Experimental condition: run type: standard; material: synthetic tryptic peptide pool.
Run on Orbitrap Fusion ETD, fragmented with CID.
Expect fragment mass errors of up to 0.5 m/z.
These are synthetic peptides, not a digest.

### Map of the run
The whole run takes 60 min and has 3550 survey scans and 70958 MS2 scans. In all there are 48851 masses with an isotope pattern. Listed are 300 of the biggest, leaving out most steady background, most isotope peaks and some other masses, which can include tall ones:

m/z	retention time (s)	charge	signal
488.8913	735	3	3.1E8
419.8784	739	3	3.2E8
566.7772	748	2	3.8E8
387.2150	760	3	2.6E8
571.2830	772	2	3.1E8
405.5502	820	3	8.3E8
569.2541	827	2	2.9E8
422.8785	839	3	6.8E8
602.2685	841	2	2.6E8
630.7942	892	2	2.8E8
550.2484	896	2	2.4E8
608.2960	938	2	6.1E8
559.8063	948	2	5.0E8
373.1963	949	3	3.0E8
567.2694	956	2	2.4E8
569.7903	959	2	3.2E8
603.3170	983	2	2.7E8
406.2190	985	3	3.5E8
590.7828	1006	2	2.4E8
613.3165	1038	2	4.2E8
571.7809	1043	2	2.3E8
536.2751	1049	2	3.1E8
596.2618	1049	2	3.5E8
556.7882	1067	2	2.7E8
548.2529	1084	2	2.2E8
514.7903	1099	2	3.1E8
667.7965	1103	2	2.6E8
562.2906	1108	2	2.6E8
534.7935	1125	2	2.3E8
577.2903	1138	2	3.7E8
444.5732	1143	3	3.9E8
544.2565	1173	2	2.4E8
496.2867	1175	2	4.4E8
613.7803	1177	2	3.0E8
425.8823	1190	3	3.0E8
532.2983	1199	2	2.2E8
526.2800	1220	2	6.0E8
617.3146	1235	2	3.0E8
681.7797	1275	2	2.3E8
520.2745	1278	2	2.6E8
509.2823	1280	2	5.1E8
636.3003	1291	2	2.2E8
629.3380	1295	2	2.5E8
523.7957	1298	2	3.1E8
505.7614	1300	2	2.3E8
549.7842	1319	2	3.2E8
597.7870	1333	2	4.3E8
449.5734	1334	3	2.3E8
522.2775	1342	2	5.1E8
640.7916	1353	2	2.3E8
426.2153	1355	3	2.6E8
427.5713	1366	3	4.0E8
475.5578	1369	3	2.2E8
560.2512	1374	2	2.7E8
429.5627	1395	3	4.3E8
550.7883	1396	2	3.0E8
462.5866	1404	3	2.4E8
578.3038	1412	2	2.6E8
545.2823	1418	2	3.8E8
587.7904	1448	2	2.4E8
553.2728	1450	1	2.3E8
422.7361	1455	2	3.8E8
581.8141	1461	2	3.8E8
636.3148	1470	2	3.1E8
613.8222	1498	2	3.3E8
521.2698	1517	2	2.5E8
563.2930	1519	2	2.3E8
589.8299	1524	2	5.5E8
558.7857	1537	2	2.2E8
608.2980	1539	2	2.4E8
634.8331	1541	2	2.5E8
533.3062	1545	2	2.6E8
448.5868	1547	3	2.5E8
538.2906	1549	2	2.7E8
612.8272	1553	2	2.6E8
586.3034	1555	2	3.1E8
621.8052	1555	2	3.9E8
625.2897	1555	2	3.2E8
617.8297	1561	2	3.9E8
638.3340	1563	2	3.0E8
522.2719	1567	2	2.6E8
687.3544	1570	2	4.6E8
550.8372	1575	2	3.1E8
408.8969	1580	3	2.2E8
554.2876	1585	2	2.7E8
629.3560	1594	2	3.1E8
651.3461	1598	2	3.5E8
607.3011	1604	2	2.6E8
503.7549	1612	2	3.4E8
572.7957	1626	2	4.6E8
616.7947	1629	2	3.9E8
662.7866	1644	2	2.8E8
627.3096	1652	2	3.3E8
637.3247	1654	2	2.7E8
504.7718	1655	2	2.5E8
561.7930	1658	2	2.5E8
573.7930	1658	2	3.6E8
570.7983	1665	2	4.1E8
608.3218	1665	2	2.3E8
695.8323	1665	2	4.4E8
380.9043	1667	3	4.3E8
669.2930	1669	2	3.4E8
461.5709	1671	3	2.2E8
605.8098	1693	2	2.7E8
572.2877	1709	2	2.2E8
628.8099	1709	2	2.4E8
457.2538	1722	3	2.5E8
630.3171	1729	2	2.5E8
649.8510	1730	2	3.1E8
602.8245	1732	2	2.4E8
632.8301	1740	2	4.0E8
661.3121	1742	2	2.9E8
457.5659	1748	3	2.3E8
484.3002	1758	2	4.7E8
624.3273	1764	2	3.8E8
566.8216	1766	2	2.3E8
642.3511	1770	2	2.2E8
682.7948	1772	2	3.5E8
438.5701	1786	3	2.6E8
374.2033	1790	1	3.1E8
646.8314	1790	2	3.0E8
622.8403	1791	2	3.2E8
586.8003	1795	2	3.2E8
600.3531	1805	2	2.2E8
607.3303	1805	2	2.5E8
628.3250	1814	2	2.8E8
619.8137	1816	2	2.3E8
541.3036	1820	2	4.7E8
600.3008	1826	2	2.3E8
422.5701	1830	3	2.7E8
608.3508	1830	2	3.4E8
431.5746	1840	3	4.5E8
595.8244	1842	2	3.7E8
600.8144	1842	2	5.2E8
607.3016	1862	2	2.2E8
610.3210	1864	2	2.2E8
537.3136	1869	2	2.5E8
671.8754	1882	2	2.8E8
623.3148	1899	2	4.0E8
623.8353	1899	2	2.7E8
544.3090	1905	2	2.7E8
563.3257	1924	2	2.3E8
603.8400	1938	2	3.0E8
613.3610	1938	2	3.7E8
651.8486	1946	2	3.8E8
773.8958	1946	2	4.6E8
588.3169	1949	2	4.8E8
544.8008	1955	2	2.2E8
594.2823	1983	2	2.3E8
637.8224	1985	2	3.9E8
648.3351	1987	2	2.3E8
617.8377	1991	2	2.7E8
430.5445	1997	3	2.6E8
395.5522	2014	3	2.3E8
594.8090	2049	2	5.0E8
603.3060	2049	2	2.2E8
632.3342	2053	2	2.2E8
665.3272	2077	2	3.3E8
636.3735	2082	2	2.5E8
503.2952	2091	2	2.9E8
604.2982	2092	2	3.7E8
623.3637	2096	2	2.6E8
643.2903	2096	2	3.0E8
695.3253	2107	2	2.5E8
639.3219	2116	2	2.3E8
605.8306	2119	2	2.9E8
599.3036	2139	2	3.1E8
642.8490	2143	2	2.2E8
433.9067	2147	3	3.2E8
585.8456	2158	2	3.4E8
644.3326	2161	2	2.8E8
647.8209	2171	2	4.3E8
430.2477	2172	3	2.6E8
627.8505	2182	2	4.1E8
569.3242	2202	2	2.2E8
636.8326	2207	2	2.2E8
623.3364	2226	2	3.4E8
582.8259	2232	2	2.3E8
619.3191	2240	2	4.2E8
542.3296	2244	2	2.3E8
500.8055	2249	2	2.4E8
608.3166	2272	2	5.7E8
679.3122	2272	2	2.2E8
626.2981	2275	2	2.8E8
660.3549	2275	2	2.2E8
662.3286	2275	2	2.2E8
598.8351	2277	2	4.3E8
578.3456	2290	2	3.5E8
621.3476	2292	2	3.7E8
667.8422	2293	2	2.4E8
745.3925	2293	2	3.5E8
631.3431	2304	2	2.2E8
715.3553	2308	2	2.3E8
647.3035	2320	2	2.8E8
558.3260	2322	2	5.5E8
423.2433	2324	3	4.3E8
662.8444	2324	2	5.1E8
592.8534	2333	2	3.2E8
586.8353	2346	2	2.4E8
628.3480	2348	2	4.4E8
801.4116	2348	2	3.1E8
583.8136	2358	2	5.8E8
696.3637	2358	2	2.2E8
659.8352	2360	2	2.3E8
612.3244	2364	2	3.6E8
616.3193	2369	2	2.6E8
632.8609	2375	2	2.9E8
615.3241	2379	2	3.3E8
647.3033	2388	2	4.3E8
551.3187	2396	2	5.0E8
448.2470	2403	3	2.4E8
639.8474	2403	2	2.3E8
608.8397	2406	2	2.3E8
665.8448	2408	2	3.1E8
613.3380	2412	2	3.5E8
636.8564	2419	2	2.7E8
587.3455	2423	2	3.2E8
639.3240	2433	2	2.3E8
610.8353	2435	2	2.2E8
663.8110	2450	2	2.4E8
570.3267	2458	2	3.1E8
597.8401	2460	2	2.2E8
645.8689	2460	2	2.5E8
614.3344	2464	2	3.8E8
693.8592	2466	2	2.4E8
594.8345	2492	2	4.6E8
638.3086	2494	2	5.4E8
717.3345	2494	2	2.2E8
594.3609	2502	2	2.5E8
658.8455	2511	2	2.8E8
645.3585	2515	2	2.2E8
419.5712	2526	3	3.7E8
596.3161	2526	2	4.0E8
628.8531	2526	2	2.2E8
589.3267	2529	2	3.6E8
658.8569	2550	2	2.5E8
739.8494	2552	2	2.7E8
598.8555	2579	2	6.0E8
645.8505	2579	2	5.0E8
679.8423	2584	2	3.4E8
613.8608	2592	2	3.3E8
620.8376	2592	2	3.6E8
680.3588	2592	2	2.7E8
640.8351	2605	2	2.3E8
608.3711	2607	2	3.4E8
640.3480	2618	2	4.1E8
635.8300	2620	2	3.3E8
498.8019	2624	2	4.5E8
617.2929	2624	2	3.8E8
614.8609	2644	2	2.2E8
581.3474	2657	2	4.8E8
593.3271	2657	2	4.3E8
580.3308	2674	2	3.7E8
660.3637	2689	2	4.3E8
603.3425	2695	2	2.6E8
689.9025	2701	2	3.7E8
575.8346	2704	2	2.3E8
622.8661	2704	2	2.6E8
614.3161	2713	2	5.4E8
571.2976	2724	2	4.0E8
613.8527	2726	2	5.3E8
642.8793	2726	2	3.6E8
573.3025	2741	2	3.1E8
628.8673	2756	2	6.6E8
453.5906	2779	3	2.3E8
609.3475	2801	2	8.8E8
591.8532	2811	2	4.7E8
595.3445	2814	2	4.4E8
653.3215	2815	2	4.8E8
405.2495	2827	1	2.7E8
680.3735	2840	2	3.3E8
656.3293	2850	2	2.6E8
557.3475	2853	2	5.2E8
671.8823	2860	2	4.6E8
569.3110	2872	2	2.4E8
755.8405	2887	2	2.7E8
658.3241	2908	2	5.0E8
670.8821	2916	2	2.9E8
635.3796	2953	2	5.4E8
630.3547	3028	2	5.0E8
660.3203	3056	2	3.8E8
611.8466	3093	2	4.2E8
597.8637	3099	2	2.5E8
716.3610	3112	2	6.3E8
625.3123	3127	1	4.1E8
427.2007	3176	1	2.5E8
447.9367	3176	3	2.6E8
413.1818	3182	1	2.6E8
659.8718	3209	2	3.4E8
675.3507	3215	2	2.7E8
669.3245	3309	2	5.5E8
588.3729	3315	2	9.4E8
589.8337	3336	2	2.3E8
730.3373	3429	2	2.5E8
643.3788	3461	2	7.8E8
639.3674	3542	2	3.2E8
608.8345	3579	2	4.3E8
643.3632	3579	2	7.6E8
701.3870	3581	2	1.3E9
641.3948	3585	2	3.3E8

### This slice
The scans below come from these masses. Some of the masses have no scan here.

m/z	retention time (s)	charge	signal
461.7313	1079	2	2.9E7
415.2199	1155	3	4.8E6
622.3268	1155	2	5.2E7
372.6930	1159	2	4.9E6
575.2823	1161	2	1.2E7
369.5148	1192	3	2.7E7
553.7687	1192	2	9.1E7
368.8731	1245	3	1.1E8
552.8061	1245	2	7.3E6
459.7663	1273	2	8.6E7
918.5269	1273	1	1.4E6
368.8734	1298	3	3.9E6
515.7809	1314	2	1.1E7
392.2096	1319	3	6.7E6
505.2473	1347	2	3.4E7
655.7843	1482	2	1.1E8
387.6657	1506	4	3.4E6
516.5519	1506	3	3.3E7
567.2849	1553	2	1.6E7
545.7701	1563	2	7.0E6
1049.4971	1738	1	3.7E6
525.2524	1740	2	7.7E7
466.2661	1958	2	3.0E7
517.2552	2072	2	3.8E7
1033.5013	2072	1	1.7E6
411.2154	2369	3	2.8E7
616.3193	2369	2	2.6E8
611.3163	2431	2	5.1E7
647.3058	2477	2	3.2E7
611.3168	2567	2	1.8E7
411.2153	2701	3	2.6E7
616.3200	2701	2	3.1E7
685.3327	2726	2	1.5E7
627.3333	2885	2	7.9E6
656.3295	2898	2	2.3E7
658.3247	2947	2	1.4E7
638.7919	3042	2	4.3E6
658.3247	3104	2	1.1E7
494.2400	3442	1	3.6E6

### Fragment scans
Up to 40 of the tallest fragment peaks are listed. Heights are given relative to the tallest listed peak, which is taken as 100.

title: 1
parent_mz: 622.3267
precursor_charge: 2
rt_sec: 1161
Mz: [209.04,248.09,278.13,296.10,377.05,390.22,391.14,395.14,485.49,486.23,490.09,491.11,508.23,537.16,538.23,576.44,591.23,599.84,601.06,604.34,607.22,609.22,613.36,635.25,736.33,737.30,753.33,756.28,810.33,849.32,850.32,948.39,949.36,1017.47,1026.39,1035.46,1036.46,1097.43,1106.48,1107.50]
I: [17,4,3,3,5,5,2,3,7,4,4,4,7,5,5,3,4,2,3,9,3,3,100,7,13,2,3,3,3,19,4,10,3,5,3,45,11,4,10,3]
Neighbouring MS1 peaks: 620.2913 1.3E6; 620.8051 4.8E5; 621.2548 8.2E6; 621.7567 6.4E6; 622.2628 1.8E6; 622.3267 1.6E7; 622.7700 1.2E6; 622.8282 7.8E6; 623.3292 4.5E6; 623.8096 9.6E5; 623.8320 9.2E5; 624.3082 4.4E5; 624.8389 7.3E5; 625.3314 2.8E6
Match: HASVLTGC(cam)TVAK - very strong
Interpreted peaks: b2 209.04, b3-18 278.13, b3 296.10, b4-18 377.05, b4 395.14, b5 508.23, b6-18 591.23, b6 609.22, parent-18^2+ 613.36, y6 635.25, y7 736.33, y7 isotope 737.30, y8 849.32, y8 isotope 850.32, y9 948.39, y9 isotope 949.36, y10-18 1017.47, b10 1026.39, y10 1035.46, y10 isotope 1036.46, b11 1097.43, y11 1106.48, y11 isotope 1107.50

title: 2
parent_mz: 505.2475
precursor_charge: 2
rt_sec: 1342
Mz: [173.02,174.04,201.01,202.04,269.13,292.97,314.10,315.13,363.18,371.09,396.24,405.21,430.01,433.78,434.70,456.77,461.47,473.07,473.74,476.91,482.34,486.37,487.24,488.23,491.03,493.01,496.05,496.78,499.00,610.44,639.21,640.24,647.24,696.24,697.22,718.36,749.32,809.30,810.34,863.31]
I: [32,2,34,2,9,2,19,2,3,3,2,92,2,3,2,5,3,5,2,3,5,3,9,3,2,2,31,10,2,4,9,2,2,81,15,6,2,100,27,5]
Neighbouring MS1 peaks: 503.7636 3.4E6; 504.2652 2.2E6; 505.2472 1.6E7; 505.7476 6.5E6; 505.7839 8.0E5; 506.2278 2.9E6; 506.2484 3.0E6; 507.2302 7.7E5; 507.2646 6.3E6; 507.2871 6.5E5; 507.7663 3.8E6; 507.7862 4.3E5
Match: SLLGEM(ox)SEK - very strong
Interpreted peaks: a2 173.02, b2 201.01, b3 314.10, y3 363.18, b4 371.09, y7^2+ 405.21, b5-18 482.34, parent-18^2+ 496.05, y5 639.21, y5 isotope 640.24, b6 647.24, y6 696.24, y6 isotope 697.22, y7 809.30, y7 isotope 810.34, b8 863.31

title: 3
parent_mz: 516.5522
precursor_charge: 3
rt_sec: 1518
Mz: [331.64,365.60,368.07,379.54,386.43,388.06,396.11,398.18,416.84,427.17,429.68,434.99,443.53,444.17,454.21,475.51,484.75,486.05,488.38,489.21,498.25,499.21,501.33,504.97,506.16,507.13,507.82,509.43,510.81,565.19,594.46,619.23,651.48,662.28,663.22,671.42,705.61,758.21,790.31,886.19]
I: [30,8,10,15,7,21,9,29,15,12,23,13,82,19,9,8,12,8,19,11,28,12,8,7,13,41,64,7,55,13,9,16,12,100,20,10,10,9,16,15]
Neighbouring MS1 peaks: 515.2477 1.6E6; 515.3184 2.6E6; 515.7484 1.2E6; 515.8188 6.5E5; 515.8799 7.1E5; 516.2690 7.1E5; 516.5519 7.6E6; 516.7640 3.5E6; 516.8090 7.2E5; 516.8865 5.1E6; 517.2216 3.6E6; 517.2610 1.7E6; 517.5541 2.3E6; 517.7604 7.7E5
Match: HC(cam)HYC(cam)QPGFWR - very strong
Interpreted peaks: y5^2+ 331.64, b5^2+ 379.54, y6^2+ 396.11, b3 434.99, b6^2+ 443.53, y7^2+ 475.51, parent-18^3+ 510.81, y4 565.19, b9^2+ 594.46, y5 662.28, y5 isotope 663.22, y10^2+ 705.61, b5 758.21, y6 790.31, b6 886.19

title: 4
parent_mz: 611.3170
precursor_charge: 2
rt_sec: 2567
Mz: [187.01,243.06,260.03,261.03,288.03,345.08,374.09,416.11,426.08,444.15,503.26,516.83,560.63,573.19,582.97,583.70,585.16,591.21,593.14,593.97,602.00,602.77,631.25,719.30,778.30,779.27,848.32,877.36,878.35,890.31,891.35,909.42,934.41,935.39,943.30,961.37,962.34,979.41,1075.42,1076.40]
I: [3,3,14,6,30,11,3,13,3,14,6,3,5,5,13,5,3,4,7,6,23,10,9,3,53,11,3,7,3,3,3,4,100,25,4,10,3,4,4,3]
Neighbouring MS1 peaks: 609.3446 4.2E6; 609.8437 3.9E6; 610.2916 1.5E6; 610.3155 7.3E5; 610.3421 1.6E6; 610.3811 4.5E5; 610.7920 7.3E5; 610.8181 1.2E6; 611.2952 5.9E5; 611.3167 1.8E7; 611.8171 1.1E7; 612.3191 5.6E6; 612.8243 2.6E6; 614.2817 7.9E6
Match: WGTVFQELNK - strong
Interpreted peaks: y2-18 243.06, y2 261.03, b3 345.08, y3 374.09, a4 416.11, b4-18 426.08, b4 444.15, y4 503.26, b5-18 573.19, b5 591.21, parent-18^2+ 602.00, y5 631.25, b6 719.30, y6 778.30, y6 isotope 779.27, b7 848.32, y7 877.36, y7 isotope 878.35, b8-18 943.30, b8 961.37, b8 isotope 962.34, b9 1075.42, b9 isotope 1076.40

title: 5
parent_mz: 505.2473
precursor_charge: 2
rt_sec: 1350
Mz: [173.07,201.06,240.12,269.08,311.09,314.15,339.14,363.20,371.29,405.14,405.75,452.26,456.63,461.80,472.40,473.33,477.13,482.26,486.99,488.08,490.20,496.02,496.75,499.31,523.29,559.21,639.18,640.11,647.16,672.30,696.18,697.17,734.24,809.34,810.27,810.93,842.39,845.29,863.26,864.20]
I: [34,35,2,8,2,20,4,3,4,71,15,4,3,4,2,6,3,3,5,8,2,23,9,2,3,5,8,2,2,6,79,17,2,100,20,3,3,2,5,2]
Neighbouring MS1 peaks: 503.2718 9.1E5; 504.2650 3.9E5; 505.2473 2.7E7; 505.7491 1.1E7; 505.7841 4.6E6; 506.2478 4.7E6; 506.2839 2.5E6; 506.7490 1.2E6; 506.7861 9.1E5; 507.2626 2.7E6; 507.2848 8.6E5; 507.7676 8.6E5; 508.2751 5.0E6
The same precursor as scan 2 and at about the same time. Recurring here: that scan's b4, b6, b8, y3, y5, y6, y7 and y7^2+.
Match: SLLGEM(ox)SEK - very strong
Interpreted peaks: a2 173.07, b2 201.06, y5-18^2+ 311.09, b3 314.15, y3 363.20, b4 371.29, y7^2+ 405.14, y8^2+ 461.80, b5-18 482.26, parent-18^2+ 496.02, y5 639.18, y5 isotope 640.11, b6 647.16, y6 696.18, y6 isotope 697.17, b7 734.24, y7 809.34, y7 isotope 810.27, b8-18 845.29, b8 863.26, b8 isotope 864.20

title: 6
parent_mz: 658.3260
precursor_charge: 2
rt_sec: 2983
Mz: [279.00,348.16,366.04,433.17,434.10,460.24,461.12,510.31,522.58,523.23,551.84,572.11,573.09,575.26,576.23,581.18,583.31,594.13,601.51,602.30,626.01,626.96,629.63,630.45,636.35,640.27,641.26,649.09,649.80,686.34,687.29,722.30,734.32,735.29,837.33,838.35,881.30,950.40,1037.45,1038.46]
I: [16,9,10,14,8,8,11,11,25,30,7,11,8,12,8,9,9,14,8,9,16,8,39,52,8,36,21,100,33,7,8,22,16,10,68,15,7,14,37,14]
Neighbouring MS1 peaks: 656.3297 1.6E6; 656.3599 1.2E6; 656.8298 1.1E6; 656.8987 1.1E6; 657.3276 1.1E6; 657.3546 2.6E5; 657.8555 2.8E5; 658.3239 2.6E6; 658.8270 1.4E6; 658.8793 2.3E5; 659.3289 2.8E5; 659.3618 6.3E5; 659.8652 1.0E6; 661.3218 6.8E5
Match: YDSLDFDSLLK - very strong
Interpreted peaks: b2 279.00, b3-18 348.16, b3 366.04, y4 460.24, b4-18 461.12, y9-18^2+ 510.31, y5 575.26, b5 594.13, parent-18^2+ 649.09, y6 722.30, y7 837.33, y7 isotope 838.35, y8 950.40, y9 1037.45, y9 isotope 1038.46

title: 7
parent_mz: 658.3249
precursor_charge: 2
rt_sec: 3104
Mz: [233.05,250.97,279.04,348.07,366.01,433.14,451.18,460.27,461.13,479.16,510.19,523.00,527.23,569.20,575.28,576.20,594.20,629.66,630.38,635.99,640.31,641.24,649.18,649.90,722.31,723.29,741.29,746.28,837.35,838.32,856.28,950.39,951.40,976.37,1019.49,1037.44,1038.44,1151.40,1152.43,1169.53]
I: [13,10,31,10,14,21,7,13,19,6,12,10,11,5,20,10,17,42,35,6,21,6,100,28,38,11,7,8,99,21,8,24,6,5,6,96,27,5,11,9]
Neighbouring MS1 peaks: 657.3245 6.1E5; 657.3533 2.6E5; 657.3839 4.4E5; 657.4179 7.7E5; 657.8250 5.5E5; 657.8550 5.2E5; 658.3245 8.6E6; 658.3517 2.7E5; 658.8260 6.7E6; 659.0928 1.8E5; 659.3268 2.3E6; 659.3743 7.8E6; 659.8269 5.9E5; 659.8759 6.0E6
The same precursor as scan 6, but 2 min later. Shared peaks include that scan's b3, b5, y4, y5, y6, y7, y8 and y9.
Match: YDSLDFDSLLK - very strong
Interpreted peaks: a2 250.97, b2 279.04, b3-18 348.07, b3 366.01, a4 451.18, y4 460.27, b4-18 461.13, b4 479.16, y9-18^2+ 510.19, y5 575.28, b5 594.20, parent-18^2+ 649.18, y6 722.31, y6 isotope 723.29, b6 741.29, y7 837.35, y7 isotope 838.32, b7 856.28, y8 950.39, y8 isotope 951.40, y9-18 1019.49, y9 1037.44, y9 isotope 1038.44, b10-18 1151.40, y10 1152.43, b10 1169.53

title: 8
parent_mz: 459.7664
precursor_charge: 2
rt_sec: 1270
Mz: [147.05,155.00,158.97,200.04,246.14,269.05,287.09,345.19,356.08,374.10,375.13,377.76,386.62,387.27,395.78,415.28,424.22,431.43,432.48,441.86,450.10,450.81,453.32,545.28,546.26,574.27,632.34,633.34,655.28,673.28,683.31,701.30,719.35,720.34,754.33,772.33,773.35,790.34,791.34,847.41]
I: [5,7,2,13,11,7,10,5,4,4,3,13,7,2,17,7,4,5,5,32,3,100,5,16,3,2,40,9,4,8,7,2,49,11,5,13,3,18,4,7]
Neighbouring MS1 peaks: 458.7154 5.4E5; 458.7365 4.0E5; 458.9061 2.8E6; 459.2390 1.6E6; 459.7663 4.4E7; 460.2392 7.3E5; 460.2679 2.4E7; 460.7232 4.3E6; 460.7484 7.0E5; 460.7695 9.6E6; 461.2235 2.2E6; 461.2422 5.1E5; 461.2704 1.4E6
Match: AGASSSLVVK - very strong
Interpreted peaks: y1 147.05, b3 200.04, y2 246.14, b4-18 269.05, b4 287.09, y3 345.19, b5-18 356.08, b5 374.10, y8^2+ 395.78, y9^2+ 424.22, parent-18^2+ 450.81, y5 545.28, b7 574.27, y6 632.34, y6 isotope 633.34, b8-18 655.28, b8 673.28, y7-18 701.30, y7 719.35, y7 isotope 720.34, b9-18 754.33, b9 772.33, y8 790.34, y8 isotope 791.34, y9 847.41

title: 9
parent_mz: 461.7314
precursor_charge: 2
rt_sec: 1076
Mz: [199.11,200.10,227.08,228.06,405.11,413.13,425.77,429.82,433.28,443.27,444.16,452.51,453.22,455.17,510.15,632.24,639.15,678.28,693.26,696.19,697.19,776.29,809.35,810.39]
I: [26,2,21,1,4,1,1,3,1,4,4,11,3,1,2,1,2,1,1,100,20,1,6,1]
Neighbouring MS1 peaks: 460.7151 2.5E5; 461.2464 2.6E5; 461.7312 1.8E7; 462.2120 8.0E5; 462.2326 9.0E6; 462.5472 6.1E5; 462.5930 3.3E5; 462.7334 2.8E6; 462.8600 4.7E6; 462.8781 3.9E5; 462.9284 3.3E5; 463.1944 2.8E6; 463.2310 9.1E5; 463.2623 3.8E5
Compared with scan 5, this peptide measures about 87.03 Da lighter. Shared peaks include that scan's y6, y7 and y7^2+. Moved by the same mass: that scan's b3 to 227.08 (b2 here), b8 to 776.29 (b7 here).
Match: LLGEM(ox)SEK - very strong
Interpreted peaks: a2 199.11, b2 227.08, y7^2+ 405.11, b4 413.13, parent-18^2+ 452.51, y4 510.15, y6 696.19, y6 isotope 697.19, b7 776.29, y7 809.35, y7 isotope 810.39

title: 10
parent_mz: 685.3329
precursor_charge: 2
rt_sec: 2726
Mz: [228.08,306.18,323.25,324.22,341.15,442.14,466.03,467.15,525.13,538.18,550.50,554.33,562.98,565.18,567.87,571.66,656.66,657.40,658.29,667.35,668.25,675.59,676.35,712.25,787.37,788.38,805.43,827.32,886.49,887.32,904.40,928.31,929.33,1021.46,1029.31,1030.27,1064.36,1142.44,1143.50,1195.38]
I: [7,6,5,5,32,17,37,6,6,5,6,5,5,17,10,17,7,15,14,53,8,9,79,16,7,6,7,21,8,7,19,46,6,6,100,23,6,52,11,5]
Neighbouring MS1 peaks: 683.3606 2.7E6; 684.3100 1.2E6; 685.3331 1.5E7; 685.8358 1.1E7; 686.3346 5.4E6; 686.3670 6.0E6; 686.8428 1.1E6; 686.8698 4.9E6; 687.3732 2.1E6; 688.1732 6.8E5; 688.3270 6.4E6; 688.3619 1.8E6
Match: NLLTTDFVC(cam)MR - very strong
Interpreted peaks: b2 228.08, y2 306.18, b3-18 323.25, b3-17 324.22, b3 341.15, b4 442.14, y3 466.03, y3 isotope 467.15, b5-18 525.13, y4 565.18, y9^2+ 571.66, b6 658.29, parent-18^2+ 676.35, y5 712.25, b7-18 787.37, b7 805.43, y6 827.32, b8-18 886.49, b8 904.40, y7 928.31, y7 isotope 929.33, y8 1029.31, y8 isotope 1030.27, b9 1064.36, y9 1142.44, y9 isotope 1143.50, b10 1195.38

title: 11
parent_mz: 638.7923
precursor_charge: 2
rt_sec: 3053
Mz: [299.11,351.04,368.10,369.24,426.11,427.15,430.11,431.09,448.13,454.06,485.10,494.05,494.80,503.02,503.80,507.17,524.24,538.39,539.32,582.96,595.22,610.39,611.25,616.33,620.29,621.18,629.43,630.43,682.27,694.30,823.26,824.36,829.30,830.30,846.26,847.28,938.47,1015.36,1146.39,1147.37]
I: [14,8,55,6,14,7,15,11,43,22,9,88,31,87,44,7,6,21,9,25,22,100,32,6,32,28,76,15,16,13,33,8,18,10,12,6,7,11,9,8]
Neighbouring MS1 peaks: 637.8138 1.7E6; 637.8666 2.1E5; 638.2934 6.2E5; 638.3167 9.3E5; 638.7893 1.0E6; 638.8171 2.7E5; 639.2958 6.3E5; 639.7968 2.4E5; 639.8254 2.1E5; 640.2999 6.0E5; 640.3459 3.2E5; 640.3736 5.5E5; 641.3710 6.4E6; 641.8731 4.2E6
Match: C(pyrocam)GPGVEVFWSR - moderate
Interpreted peaks: a5 426.11, y3-18 430.11, y3 448.13, b5 454.06, y4 595.22, parent-18^2+ 629.43, b7 682.27, y5 694.30, y6 823.26, y6 isotope 824.36, b8 829.30, b8 isotope 830.30, b9 1015.36

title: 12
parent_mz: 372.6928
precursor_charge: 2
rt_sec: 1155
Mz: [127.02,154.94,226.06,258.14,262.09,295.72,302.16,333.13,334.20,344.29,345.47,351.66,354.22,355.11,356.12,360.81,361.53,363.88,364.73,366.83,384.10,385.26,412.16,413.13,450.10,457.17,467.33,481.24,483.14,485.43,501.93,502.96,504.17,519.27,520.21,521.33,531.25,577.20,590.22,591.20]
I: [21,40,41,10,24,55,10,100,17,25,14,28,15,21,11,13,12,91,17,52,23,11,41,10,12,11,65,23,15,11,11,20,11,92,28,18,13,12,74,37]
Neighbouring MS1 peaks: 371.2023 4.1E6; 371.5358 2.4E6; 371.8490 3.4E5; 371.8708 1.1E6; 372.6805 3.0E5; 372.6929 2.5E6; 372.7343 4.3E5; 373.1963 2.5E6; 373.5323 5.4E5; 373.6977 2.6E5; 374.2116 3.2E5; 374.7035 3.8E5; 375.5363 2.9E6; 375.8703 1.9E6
Match: GPAWASR - very strong
Interpreted peaks: a2 127.02, b2 154.94, b3 226.06, y2 262.09, y5^2+ 295.72, y3 333.13, y6^2+ 344.29, parent-18^2+ 363.88, b4 412.16, b4 isotope 413.13, b5 483.14, y4 519.27, y4 isotope 520.21, y5 590.22, y5 isotope 591.20

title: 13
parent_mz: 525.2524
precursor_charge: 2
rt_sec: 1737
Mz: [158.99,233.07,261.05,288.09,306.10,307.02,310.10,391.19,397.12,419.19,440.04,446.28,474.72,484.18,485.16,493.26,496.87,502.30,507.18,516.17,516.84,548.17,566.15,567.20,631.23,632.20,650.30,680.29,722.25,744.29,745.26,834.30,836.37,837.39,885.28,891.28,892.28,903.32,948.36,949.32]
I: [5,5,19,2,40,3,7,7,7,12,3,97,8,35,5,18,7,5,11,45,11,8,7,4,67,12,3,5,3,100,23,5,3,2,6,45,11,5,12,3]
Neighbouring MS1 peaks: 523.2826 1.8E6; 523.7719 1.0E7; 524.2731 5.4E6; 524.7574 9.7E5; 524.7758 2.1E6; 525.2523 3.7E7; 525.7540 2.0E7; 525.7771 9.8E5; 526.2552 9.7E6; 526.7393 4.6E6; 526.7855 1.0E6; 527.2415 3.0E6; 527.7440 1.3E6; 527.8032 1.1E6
Match: TGFLM(ox)SSYK - very strong
Interpreted peaks: b2 158.99, b3-18 288.09, b3 306.10, y2 310.10, a4 391.19, y3 397.12, b4 419.19, y7^2+ 446.28, y8^2+ 474.72, y4 484.18, y4 isotope 485.16, parent-18^2+ 516.17, b5-18 548.17, b5 566.15, y5 631.23, y5 isotope 632.20, b7-18 722.25, y6 744.29, y6 isotope 745.26, b8-18 885.28, y7 891.28, y7 isotope 892.28, b8 903.32, y8 948.36, y8 isotope 949.32

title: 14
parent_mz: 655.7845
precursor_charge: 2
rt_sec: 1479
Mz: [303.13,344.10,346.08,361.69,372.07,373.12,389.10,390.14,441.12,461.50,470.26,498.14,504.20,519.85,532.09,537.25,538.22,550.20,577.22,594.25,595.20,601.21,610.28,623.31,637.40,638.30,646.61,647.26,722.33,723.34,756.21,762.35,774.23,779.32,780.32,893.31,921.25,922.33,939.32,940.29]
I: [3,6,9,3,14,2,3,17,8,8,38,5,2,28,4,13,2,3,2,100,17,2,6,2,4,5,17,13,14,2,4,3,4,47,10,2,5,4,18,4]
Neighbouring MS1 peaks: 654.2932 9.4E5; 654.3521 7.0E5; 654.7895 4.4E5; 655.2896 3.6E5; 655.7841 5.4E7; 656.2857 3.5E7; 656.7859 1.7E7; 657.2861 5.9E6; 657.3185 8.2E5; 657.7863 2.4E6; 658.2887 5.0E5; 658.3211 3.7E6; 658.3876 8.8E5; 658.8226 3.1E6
Match: C(pyrocam)EVC(cam)GKGFSQR - moderate
Interpreted peaks: y2 303.13, a3 344.10, y6^2+ 361.69, b3 372.07, y3 390.14, y8^2+ 470.26, y9^2+ 519.85, b4 532.09, y4 537.25, y4 isotope 538.22, y5-17 577.22, y5 594.25, y5 isotope 595.20, parent-18^2+ 646.61, y6 722.33, y6 isotope 723.34, b7-18 756.21, y7-17 762.35, b7 774.23, y7 779.32, y7 isotope 780.32, a8 893.31, b8 921.25, y8 939.32, y8 isotope 940.29

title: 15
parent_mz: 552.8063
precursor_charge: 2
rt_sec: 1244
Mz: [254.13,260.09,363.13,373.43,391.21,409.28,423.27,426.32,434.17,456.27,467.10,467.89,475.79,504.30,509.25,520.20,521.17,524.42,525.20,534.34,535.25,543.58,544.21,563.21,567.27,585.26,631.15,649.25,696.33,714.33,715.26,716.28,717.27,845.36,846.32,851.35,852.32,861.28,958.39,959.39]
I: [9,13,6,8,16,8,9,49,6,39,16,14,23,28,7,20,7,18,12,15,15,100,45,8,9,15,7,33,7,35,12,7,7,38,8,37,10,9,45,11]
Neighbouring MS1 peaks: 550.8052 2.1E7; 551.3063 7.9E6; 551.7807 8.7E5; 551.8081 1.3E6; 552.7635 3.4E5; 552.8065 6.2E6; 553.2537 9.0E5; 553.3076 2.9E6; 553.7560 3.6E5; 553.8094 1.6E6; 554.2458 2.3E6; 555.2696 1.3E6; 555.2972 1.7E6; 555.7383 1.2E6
Match: PGVHEEPVLK - very strong
Interpreted peaks: b3 254.13, y2 260.09, a4 363.13, b4 391.21, b8^2+ 423.27, y7^2+ 426.32, y4 456.27, y8^2+ 475.79, y9^2+ 504.30, b5 520.20, b5 isotope 521.17, parent-18^2+ 543.58, y5-18 567.27, y5 585.26, b6-18 631.15, b6 649.25, y6-18 696.33, y6 714.33, y6 isotope 715.26, b8 845.36, b8 isotope 846.32, y7 851.35, y7 isotope 852.32, b9 958.39, b9 isotope 959.39

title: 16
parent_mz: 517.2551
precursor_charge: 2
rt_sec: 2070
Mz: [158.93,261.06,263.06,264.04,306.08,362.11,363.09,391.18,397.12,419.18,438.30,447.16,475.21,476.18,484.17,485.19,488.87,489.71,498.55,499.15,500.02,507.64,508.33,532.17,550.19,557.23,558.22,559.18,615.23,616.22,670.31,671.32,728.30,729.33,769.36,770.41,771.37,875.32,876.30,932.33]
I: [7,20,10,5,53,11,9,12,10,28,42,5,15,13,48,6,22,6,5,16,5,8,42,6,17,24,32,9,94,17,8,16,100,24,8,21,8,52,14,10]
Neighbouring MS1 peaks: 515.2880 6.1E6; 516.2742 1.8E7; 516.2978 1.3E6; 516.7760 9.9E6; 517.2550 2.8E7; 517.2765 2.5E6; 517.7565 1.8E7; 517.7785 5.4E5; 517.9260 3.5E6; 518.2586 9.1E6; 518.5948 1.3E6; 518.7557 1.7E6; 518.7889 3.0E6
Against scan 13, the neutral mass is about 15.99 Da lighter. The peaks in common include scan 13's b2, b3, b4, y3 and y4. Shifted by that mass, divided by the ion's charge: scan 13's b5 to 550.19, y5 to 615.23, y6 to 728.30, y7 to 875.32, y7^2+ to 438.30.
Match: TGFLMSSYK - very strong
Interpreted peaks: b2 158.93, b3 306.08, a4 391.18, y3 397.12, b4 419.18, y7^2+ 438.30, y4 484.17, y4 isotope 485.19, parent-18^2+ 508.33, b5-18 532.17, b5 550.19, y5 615.23, y5 isotope 616.22, y6 728.30, y6 isotope 729.33, y7 875.32, y7 isotope 876.30, y8 932.33

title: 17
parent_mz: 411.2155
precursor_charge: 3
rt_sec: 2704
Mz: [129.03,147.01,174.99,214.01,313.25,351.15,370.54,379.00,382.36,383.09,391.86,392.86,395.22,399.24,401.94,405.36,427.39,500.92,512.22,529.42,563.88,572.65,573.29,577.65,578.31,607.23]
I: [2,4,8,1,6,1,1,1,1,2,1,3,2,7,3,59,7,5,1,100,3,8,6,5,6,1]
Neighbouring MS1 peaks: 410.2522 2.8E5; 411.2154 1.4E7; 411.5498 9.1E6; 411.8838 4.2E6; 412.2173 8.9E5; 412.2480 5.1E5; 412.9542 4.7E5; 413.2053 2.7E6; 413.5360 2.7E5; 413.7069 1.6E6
Match: SSGFIDLLHDK - very strong
Interpreted peaks: b2 174.99, y5^2+ 313.25, y3 399.24, parent-18^3+ 405.36, y7^2+ 427.39, y8^2+ 500.92, y9^2+ 529.42, y10-18^2+ 563.88, y10^2+ 572.65, b6 607.23

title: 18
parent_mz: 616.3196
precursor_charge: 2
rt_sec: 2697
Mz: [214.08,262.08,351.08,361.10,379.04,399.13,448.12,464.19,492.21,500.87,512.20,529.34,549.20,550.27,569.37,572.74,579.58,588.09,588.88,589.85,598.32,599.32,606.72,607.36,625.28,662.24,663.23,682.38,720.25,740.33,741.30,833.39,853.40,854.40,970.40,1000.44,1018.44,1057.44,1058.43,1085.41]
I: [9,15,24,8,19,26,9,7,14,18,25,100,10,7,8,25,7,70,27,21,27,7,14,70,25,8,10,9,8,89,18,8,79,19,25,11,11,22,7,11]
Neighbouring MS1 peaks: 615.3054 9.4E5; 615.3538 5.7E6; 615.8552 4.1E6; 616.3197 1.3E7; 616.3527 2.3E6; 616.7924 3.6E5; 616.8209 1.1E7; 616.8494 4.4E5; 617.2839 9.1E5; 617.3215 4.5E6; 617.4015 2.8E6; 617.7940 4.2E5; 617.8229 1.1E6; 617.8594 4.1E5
The same neutral mass as scan 17, at another charge and at about the same time. Recurring here: that scan's y3, y8^2+, y9^2+ and y10^2+.
Match: SSGFIDLLHDK - very strong
Interpreted peaks: b3-18 214.08, y2 262.08, a4 351.08, b4-18 361.10, b4 379.04, y3 399.13, a5 464.19, b5 492.21, y8^2+ 500.87, y4 512.20, y9^2+ 529.34, y10^2+ 572.74, parent-18^2+ 607.36, y5 625.28, b7 720.25, y6 740.33, y6 isotope 741.30, b8 833.39, y7 853.40, y7 isotope 854.40, b9 970.40, y8 1000.44, y9 1057.44, y9 isotope 1058.43, b10 1085.41

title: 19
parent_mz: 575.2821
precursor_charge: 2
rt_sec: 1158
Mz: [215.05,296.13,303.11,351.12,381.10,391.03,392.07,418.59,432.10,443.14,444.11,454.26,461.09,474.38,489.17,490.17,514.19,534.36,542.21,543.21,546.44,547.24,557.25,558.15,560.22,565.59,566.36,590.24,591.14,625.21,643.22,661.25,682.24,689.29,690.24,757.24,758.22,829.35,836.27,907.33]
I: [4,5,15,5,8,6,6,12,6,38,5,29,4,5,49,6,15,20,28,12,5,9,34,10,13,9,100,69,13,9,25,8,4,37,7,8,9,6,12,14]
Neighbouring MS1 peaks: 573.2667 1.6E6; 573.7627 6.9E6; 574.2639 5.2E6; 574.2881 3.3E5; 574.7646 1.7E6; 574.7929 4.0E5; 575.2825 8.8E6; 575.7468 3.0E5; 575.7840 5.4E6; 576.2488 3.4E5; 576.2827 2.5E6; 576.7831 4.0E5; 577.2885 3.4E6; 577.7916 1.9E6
Match: ELAM(ox)VTGEQR - very strong
Interpreted peaks: a2 215.05, b3-18 296.13, y2 303.11, y7^2+ 418.59, y3 432.10, b4-18 443.14, y8^2+ 454.26, b4 461.09, y4 489.17, y4 isotope 490.17, b5-18 542.21, b5-18 isotope 543.21, b5 560.22, parent-18^2+ 566.36, y5 590.24, y5 isotope 591.14, b6-18 643.22, b6 661.25, y6 689.29, y6 isotope 690.24, b8-18 829.35, y7 836.27, y8 907.33

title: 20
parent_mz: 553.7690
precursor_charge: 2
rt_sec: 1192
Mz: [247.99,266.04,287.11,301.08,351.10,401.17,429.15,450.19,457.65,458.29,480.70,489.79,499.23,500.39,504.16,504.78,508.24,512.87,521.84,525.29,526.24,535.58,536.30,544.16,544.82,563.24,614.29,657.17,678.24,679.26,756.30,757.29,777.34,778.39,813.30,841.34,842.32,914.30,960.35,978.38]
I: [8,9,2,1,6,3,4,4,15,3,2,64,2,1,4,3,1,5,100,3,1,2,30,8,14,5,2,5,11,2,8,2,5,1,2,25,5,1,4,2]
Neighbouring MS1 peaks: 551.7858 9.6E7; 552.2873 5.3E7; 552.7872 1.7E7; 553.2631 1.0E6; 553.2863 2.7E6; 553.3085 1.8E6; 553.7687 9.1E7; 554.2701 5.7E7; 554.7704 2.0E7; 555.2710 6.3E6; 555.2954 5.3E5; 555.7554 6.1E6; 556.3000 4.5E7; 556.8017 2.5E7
Match: GAHYDIVGM(ox)K - very strong
Interpreted peaks: b3-18 247.99, b3 266.04, y3 351.10, a4 401.17, b4 429.15, y4 450.19, y8^2+ 489.79, y9^2+ 525.29, b5 544.16, parent-18^2+ 544.82, y5 563.24, b6 657.17, y6 678.24, y6 isotope 679.26, b7 756.30, b7 isotope 757.29, b8 813.30, y7 841.34, y7 isotope 842.32, y8 978.38

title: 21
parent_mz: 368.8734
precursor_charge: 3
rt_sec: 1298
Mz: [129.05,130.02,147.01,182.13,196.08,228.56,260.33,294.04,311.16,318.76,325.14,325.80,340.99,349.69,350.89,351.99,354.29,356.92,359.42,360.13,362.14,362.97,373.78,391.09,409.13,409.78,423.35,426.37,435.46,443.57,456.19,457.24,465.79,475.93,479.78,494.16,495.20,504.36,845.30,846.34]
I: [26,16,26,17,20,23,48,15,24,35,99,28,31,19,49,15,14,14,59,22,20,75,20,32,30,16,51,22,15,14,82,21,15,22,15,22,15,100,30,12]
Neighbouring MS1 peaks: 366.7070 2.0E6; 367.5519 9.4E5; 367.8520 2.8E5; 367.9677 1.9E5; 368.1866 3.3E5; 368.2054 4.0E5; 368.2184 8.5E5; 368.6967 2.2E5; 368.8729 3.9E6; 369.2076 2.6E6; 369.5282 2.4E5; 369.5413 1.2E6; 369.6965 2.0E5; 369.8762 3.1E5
The same neutral mass as scan 15, at another charge. The peaks in common include scan 15's b4, b8, b8^2+, y4, y7^2+, y8^2+ and y9^2+.
Match: PGVHEEPVLK - very strong
Interpreted peaks: y1-18 129.05, y1 147.01, b4^2+ 196.08, y4^2+ 228.56, b5^2+ or y2 260.33, b6^2+ 325.14, parent-18^3+ 362.97, b7^2+ 373.78, b4 391.09, b8^2+ 423.35, y7^2+ 426.37, y4 456.19, y4 isotope 457.24, y8^2+ 475.93, b9^2+ 479.78, y9^2+ 504.36, b8 845.30, b8 isotope 846.34

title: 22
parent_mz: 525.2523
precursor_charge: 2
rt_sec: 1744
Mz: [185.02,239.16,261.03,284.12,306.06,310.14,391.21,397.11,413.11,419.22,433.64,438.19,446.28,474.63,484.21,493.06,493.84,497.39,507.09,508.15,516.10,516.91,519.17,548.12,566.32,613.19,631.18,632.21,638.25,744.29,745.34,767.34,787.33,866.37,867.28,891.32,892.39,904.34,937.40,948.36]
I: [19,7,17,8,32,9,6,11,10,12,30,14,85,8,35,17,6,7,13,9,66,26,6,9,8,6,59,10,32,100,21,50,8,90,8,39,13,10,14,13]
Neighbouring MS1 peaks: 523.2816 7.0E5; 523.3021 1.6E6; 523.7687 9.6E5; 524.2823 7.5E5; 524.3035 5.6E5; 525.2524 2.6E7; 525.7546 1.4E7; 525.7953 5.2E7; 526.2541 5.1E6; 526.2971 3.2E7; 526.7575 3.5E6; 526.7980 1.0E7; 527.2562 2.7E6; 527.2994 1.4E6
The same precursor as scan 13 and at about the same time. Shared peaks include that scan's y3, y4, y5, y6, y7, y7^2+, y8 and y8^2+.
Match: TGFLM(ox)SSYK - very strong
Interpreted peaks: b3 306.06, y2 310.14, a4 391.21, y3 397.11, b4 419.22, y7^2+ 446.28, y8^2+ 474.63, y4 484.21, parent-18^2+ 516.10, b5-18 548.12, b5 566.32, y5-18 613.19, y5 631.18, y5 isotope 632.21, y6 744.29, y6 isotope 745.34, y7 891.32, y7 isotope 892.39, y8 948.36

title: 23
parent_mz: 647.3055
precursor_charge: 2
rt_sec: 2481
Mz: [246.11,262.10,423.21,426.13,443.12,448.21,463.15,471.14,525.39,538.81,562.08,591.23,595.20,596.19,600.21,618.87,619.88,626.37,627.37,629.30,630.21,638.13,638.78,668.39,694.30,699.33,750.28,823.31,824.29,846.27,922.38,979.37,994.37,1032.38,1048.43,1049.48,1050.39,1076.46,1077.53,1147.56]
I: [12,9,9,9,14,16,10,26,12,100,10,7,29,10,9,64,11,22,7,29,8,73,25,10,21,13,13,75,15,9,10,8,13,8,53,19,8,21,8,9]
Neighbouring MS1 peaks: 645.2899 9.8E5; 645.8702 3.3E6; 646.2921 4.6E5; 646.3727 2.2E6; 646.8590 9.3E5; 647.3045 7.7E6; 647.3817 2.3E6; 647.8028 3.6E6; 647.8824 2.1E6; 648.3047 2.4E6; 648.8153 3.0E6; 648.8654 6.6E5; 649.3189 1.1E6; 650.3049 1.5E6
Match: C(cam)GPGVEVFWSR - very strong
Interpreted peaks: y2 262.10, a5 443.12, y3 448.21, b5 471.14, y9^2+ 538.81, y4 595.20, y4 isotope 596.19, b6 600.21, parent-18^2+ 638.13, y5 694.30, b7 699.33, y6 823.31, y6 isotope 824.29, b8 846.27, y7 922.38, y8 979.37, b9 1032.38, y9 1076.46, y9 isotope 1077.53

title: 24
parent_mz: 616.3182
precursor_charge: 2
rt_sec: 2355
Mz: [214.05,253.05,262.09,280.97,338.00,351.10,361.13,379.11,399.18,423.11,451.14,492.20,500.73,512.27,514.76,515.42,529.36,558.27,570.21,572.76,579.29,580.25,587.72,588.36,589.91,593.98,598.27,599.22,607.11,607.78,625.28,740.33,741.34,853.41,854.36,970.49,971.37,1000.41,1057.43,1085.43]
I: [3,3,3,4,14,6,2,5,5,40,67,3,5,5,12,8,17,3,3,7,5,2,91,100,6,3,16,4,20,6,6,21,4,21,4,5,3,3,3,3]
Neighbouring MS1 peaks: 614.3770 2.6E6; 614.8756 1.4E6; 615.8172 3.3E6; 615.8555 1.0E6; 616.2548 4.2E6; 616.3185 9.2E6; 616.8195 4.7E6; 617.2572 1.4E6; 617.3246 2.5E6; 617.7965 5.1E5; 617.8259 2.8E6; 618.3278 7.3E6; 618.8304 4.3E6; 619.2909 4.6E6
The same precursor as scan 18, but 6 min earlier. Shared peaks include scan 18's y4, y5, y6, y7, y8, y8^2+, y9^2+ and y10^2+.
Match: SSGFIDLLHDK - very strong
Interpreted peaks: b3-18 214.05, y2 262.09, a4 351.10, b4-18 361.13, b4 379.11, y3 399.18, b5 492.20, y8^2+ 500.73, y4 512.27, y9^2+ 529.36, y10^2+ 572.76, a6 579.29, y5 625.28, y6 740.33, y6 isotope 741.34, y7 853.41, y7 isotope 854.36, b9 970.49, b9 isotope 971.37, y8 1000.41, b10 1085.43

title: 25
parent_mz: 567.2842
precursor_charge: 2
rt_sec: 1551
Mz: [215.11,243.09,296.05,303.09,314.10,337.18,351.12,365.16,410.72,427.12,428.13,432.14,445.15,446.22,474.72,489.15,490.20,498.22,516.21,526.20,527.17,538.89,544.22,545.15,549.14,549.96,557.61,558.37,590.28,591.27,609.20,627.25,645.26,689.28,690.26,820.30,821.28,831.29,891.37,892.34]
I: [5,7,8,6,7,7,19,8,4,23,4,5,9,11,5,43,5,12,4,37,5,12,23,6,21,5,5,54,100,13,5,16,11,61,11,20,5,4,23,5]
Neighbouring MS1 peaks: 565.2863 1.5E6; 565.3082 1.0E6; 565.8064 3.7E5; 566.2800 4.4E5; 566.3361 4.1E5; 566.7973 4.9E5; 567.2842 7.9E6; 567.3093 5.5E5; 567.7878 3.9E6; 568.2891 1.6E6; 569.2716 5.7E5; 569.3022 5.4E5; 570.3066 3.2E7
Against scan 19, this peptide measures about 16.00 Da lighter. Recurring here: that scan's y2, y3, y4, y5 and y6. Moved by the same mass, divided by the ion's charge: scan 19's b4 to 445.15, b5 to 544.22, b6 to 645.26, y7 to 820.30, y7^2+ to 410.72.
Match: ELAMVTGEQR - very strong
Interpreted peaks: a2 215.11, b2 243.09, b3-18 296.05, y2 303.09, b3 314.10, y7^2+ 410.72, b4-18 427.12, y3 432.14, b4 445.15, y8^2+ 446.22, y4 489.15, y4 isotope 490.20, a5 516.21, b5-18 526.20, b5-18 isotope 527.17, b5 544.22, b5 isotope 545.15, parent-18^2+ 558.37, y5 590.28, y5 isotope 591.27, b6-18 627.25, b6 645.26, y6 689.28, y6 isotope 690.26, y7 820.30, y7 isotope 821.28, b8 831.29, y8 891.37, y8 isotope 892.34

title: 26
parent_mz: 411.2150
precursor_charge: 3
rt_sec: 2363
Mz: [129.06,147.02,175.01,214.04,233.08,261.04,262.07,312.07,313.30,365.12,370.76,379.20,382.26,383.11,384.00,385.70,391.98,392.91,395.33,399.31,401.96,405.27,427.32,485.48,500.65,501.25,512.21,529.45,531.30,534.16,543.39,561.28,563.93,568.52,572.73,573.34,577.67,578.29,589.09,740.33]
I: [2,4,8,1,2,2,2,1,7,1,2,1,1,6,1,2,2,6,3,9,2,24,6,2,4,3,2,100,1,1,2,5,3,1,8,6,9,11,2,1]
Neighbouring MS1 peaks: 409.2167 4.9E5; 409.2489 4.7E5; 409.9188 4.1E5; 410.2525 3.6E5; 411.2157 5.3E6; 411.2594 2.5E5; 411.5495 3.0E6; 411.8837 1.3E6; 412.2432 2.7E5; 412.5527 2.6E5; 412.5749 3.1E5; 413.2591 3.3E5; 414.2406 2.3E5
The same neutral mass as scan 24, in a different charge state and at about the same time. The peaks in common include scan 24's y3, y8^2+, y9^2+ and y10^2+.
Match: SSGFIDLLHDK - very strong
Interpreted peaks: b2 175.01, y5^2+ 313.30, y3 399.31, parent-18^3+ 405.27, y7^2+ 427.32, y8^2+ 500.65, y9^2+ 529.45, y10-18^2+ 563.93, y10^2+ 572.73

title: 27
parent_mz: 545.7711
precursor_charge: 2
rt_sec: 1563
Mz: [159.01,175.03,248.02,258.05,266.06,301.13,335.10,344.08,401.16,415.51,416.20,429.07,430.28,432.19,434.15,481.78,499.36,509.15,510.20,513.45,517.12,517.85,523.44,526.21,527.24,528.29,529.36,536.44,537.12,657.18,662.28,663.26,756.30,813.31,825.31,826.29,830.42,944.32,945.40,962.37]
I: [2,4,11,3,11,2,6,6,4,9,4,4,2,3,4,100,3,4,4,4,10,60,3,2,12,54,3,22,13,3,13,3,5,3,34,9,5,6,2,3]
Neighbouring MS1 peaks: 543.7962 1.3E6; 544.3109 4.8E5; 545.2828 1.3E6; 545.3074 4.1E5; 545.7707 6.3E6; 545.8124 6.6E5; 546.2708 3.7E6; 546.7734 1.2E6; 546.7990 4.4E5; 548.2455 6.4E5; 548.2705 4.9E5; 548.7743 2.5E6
Relative to scan 20, the neutral mass is about 16.00 Da lighter. Shared peaks include that scan's b3, b4, b6, b7 and b8. Moved by the same mass: scan 20's y3 to 335.10, y4 to 434.15, y6 to 662.28, y7 to 825.31, y8 to 962.37.
Match: GAHYDIVGMK - very strong
Interpreted peaks: b3-18 248.02, b3 266.06, y3 335.10, a4 401.16, y4-18 416.20, b4 429.07, y4 434.15, y8^2+ 481.78, y9^2+ 517.12, b5-18 526.21, parent-18^2+ 536.44, b6 657.18, y6 662.28, y6 isotope 663.26, b7 756.30, b8 813.31, y7 825.31, y7 isotope 826.29, b9 944.32, y8 962.37

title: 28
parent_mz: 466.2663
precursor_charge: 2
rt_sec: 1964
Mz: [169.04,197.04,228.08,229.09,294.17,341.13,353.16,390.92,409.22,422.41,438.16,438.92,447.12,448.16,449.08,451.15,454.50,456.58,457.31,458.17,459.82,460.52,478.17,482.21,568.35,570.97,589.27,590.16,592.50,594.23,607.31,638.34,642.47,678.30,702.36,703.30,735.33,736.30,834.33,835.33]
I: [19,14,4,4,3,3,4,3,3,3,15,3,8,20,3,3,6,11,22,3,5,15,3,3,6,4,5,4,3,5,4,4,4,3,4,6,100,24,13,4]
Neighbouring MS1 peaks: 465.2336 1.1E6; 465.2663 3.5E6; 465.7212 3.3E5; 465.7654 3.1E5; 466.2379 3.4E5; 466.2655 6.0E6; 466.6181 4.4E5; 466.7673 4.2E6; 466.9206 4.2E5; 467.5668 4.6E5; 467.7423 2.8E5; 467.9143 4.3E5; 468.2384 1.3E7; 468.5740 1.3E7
Match: PVGAELAFK - very strong
Interpreted peaks: a2 169.04, b2 197.04, y2 294.17, parent-18^2+ 457.31, y4 478.17, y5-18 589.27, y5 607.31, b7 638.34, y6 678.30, y7 735.33, y7 isotope 736.30, y8 834.33, y8 isotope 835.33

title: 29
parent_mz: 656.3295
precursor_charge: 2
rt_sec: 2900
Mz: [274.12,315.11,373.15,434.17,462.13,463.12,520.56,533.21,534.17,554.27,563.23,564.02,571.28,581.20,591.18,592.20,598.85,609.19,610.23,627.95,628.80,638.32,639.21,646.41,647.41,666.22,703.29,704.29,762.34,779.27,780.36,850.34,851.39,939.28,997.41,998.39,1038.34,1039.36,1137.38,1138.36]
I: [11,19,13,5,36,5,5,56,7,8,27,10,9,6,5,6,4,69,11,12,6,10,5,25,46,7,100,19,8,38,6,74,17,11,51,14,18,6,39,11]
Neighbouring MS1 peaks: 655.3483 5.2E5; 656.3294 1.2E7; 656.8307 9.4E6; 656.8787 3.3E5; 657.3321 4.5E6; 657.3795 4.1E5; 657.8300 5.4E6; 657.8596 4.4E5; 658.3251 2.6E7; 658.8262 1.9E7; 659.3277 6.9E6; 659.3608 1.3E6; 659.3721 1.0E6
Match: DAQFFGLC(cam)VVR - very strong
Interpreted peaks: y2 274.12, b3 315.11, y3 373.15, a4 434.17, b4 462.13, b4 isotope 463.12, y4 533.21, y4 isotope 534.17, y9^2+ 563.23, a5 581.20, b5-18 591.18, b5-17 592.20, y10^2+ 598.85, b5 609.19, b5 isotope 610.23, y5 646.41, parent-18^2+ 647.41, b6 666.22, y6 703.29, y6 isotope 704.29, b7-17 762.34, b7 779.27, b7 isotope 780.36, y7 850.34, y7 isotope 851.39, b8 939.28, y8 997.41, y8 isotope 998.39, b9 1038.34, b9 isotope 1039.36, b10 1137.38, b10 isotope 1138.36

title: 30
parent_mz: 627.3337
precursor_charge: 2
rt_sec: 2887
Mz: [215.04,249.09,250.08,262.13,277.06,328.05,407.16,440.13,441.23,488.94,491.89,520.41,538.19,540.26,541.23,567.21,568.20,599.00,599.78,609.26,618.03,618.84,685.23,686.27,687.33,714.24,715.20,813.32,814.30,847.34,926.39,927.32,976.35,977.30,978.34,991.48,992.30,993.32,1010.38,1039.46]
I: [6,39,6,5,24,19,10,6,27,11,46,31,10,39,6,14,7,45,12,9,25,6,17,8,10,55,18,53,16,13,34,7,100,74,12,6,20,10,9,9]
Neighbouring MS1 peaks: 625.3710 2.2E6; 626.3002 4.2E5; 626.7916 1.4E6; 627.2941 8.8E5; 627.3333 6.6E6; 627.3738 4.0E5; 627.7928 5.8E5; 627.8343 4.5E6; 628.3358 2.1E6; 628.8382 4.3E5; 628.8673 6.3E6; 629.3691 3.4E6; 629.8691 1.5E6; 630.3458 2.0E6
Match: DVILVFC(cam)YPK - very strong
Interpreted peaks: b2 215.04, b3 328.05, y3 407.16, b4 441.23, y8^2+ 520.41, b5 540.26, b5 isotope 541.23, y4 567.21, b6 687.33, y5 714.24, y5 isotope 715.20, y6 813.32, y6 isotope 814.30, b7 847.34, y7 926.39, y7 isotope 927.32, b8 1010.38, y8 1039.46

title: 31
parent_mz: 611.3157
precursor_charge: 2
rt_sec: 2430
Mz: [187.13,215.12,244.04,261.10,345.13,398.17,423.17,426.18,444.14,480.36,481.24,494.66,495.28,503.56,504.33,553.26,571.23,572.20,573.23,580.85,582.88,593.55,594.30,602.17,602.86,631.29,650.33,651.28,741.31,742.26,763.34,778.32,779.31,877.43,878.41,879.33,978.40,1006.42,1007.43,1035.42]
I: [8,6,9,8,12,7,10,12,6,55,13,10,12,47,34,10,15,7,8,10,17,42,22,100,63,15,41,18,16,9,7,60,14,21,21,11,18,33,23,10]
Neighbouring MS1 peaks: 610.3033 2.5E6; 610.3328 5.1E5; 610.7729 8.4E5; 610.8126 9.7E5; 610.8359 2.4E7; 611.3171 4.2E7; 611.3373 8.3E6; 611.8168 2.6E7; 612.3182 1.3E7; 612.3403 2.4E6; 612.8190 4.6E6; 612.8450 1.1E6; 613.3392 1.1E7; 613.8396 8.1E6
The same precursor as scan 4, but 2 min earlier. Shared peaks include that scan's b3, b4, y2, y5, y6 and y7.
Match: WGTVFQELNK - very strong
Interpreted peaks: b2 244.04, y2 261.10, b3 345.13, b4-18 426.18, b4 444.14, b5-18 573.23, parent-18^2+ 602.17, y5 631.29, y6 778.32, y6 isotope 779.31, y7 877.43, y8 978.40, y9 1035.42

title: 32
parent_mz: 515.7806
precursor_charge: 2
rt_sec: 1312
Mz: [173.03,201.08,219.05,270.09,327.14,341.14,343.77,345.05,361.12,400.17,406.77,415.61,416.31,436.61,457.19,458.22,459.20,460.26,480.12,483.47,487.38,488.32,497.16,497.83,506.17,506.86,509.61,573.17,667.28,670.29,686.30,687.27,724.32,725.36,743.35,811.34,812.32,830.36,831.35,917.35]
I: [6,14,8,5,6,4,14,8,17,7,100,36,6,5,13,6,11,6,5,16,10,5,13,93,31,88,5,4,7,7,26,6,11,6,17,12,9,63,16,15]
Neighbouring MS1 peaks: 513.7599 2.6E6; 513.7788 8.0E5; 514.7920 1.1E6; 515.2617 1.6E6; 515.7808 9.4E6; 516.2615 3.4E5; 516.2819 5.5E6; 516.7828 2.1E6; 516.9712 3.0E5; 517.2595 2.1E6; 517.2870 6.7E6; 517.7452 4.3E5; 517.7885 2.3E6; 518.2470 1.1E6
Match: ISSGPEVSVR - very strong
Interpreted peaks: a2 173.03, b2 201.08, b3-18 270.09, b4-18 327.14, y6^2+ 343.77, b4 345.05, y3 361.12, y8-18^2+ 406.77, y8^2+ 415.61, y9^2+ 459.20, y4 460.26, parent-18^2+ 506.86, b7 670.29, y6 686.30, y6 isotope 687.27, y7 743.35, y8 830.36, y8 isotope 831.35, y9 917.35

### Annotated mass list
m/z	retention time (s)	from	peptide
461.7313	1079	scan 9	LLGEM(ox)SEK
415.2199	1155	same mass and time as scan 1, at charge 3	HASVLTGC(cam)TVAK
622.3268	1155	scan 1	HASVLTGC(cam)TVAK
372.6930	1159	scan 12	GPAWASR
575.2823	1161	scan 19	ELAM(ox)VTGEQR
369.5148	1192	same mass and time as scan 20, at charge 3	GAHYDIVGM(ox)K
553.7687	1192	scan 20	GAHYDIVGM(ox)K
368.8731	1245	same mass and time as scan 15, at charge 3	PGVHEEPVLK
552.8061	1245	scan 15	PGVHEEPVLK
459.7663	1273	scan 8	AGASSSLVVK
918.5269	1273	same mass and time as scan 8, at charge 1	AGASSSLVVK
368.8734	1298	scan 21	PGVHEEPVLK
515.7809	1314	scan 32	ISSGPEVSVR
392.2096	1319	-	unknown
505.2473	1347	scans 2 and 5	SLLGEM(ox)SEK
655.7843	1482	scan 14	C(pyrocam)EVC(cam)GKGFSQR (uncertain)
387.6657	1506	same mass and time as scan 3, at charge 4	HC(cam)HYC(cam)QPGFWR
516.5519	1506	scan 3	HC(cam)HYC(cam)QPGFWR
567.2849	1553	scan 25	ELAMVTGEQR
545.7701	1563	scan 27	GAHYDIVGMK
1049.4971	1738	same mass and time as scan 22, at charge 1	TGFLM(ox)SSYK
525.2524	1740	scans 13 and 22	TGFLM(ox)SSYK
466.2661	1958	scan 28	PVGAELAFK
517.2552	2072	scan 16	TGFLMSSYK
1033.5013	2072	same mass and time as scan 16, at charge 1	TGFLMSSYK
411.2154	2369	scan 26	SSGFIDLLHDK
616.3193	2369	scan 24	SSGFIDLLHDK
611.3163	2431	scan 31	WGTVFQELNK
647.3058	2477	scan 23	C(cam)GPGVEVFWSR
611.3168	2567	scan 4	WGTVFQELNK
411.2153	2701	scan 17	SSGFIDLLHDK
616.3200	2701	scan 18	SSGFIDLLHDK
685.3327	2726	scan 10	NLLTTDFVC(cam)MR
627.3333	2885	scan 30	DVILVFC(cam)YPK
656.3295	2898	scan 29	DAQFFGLC(cam)VVR
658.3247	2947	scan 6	YDSLDFDSLLK
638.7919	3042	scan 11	C(pyrocam)GPGVEVFWSR (uncertain)
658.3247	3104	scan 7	YDSLDFDSLLK
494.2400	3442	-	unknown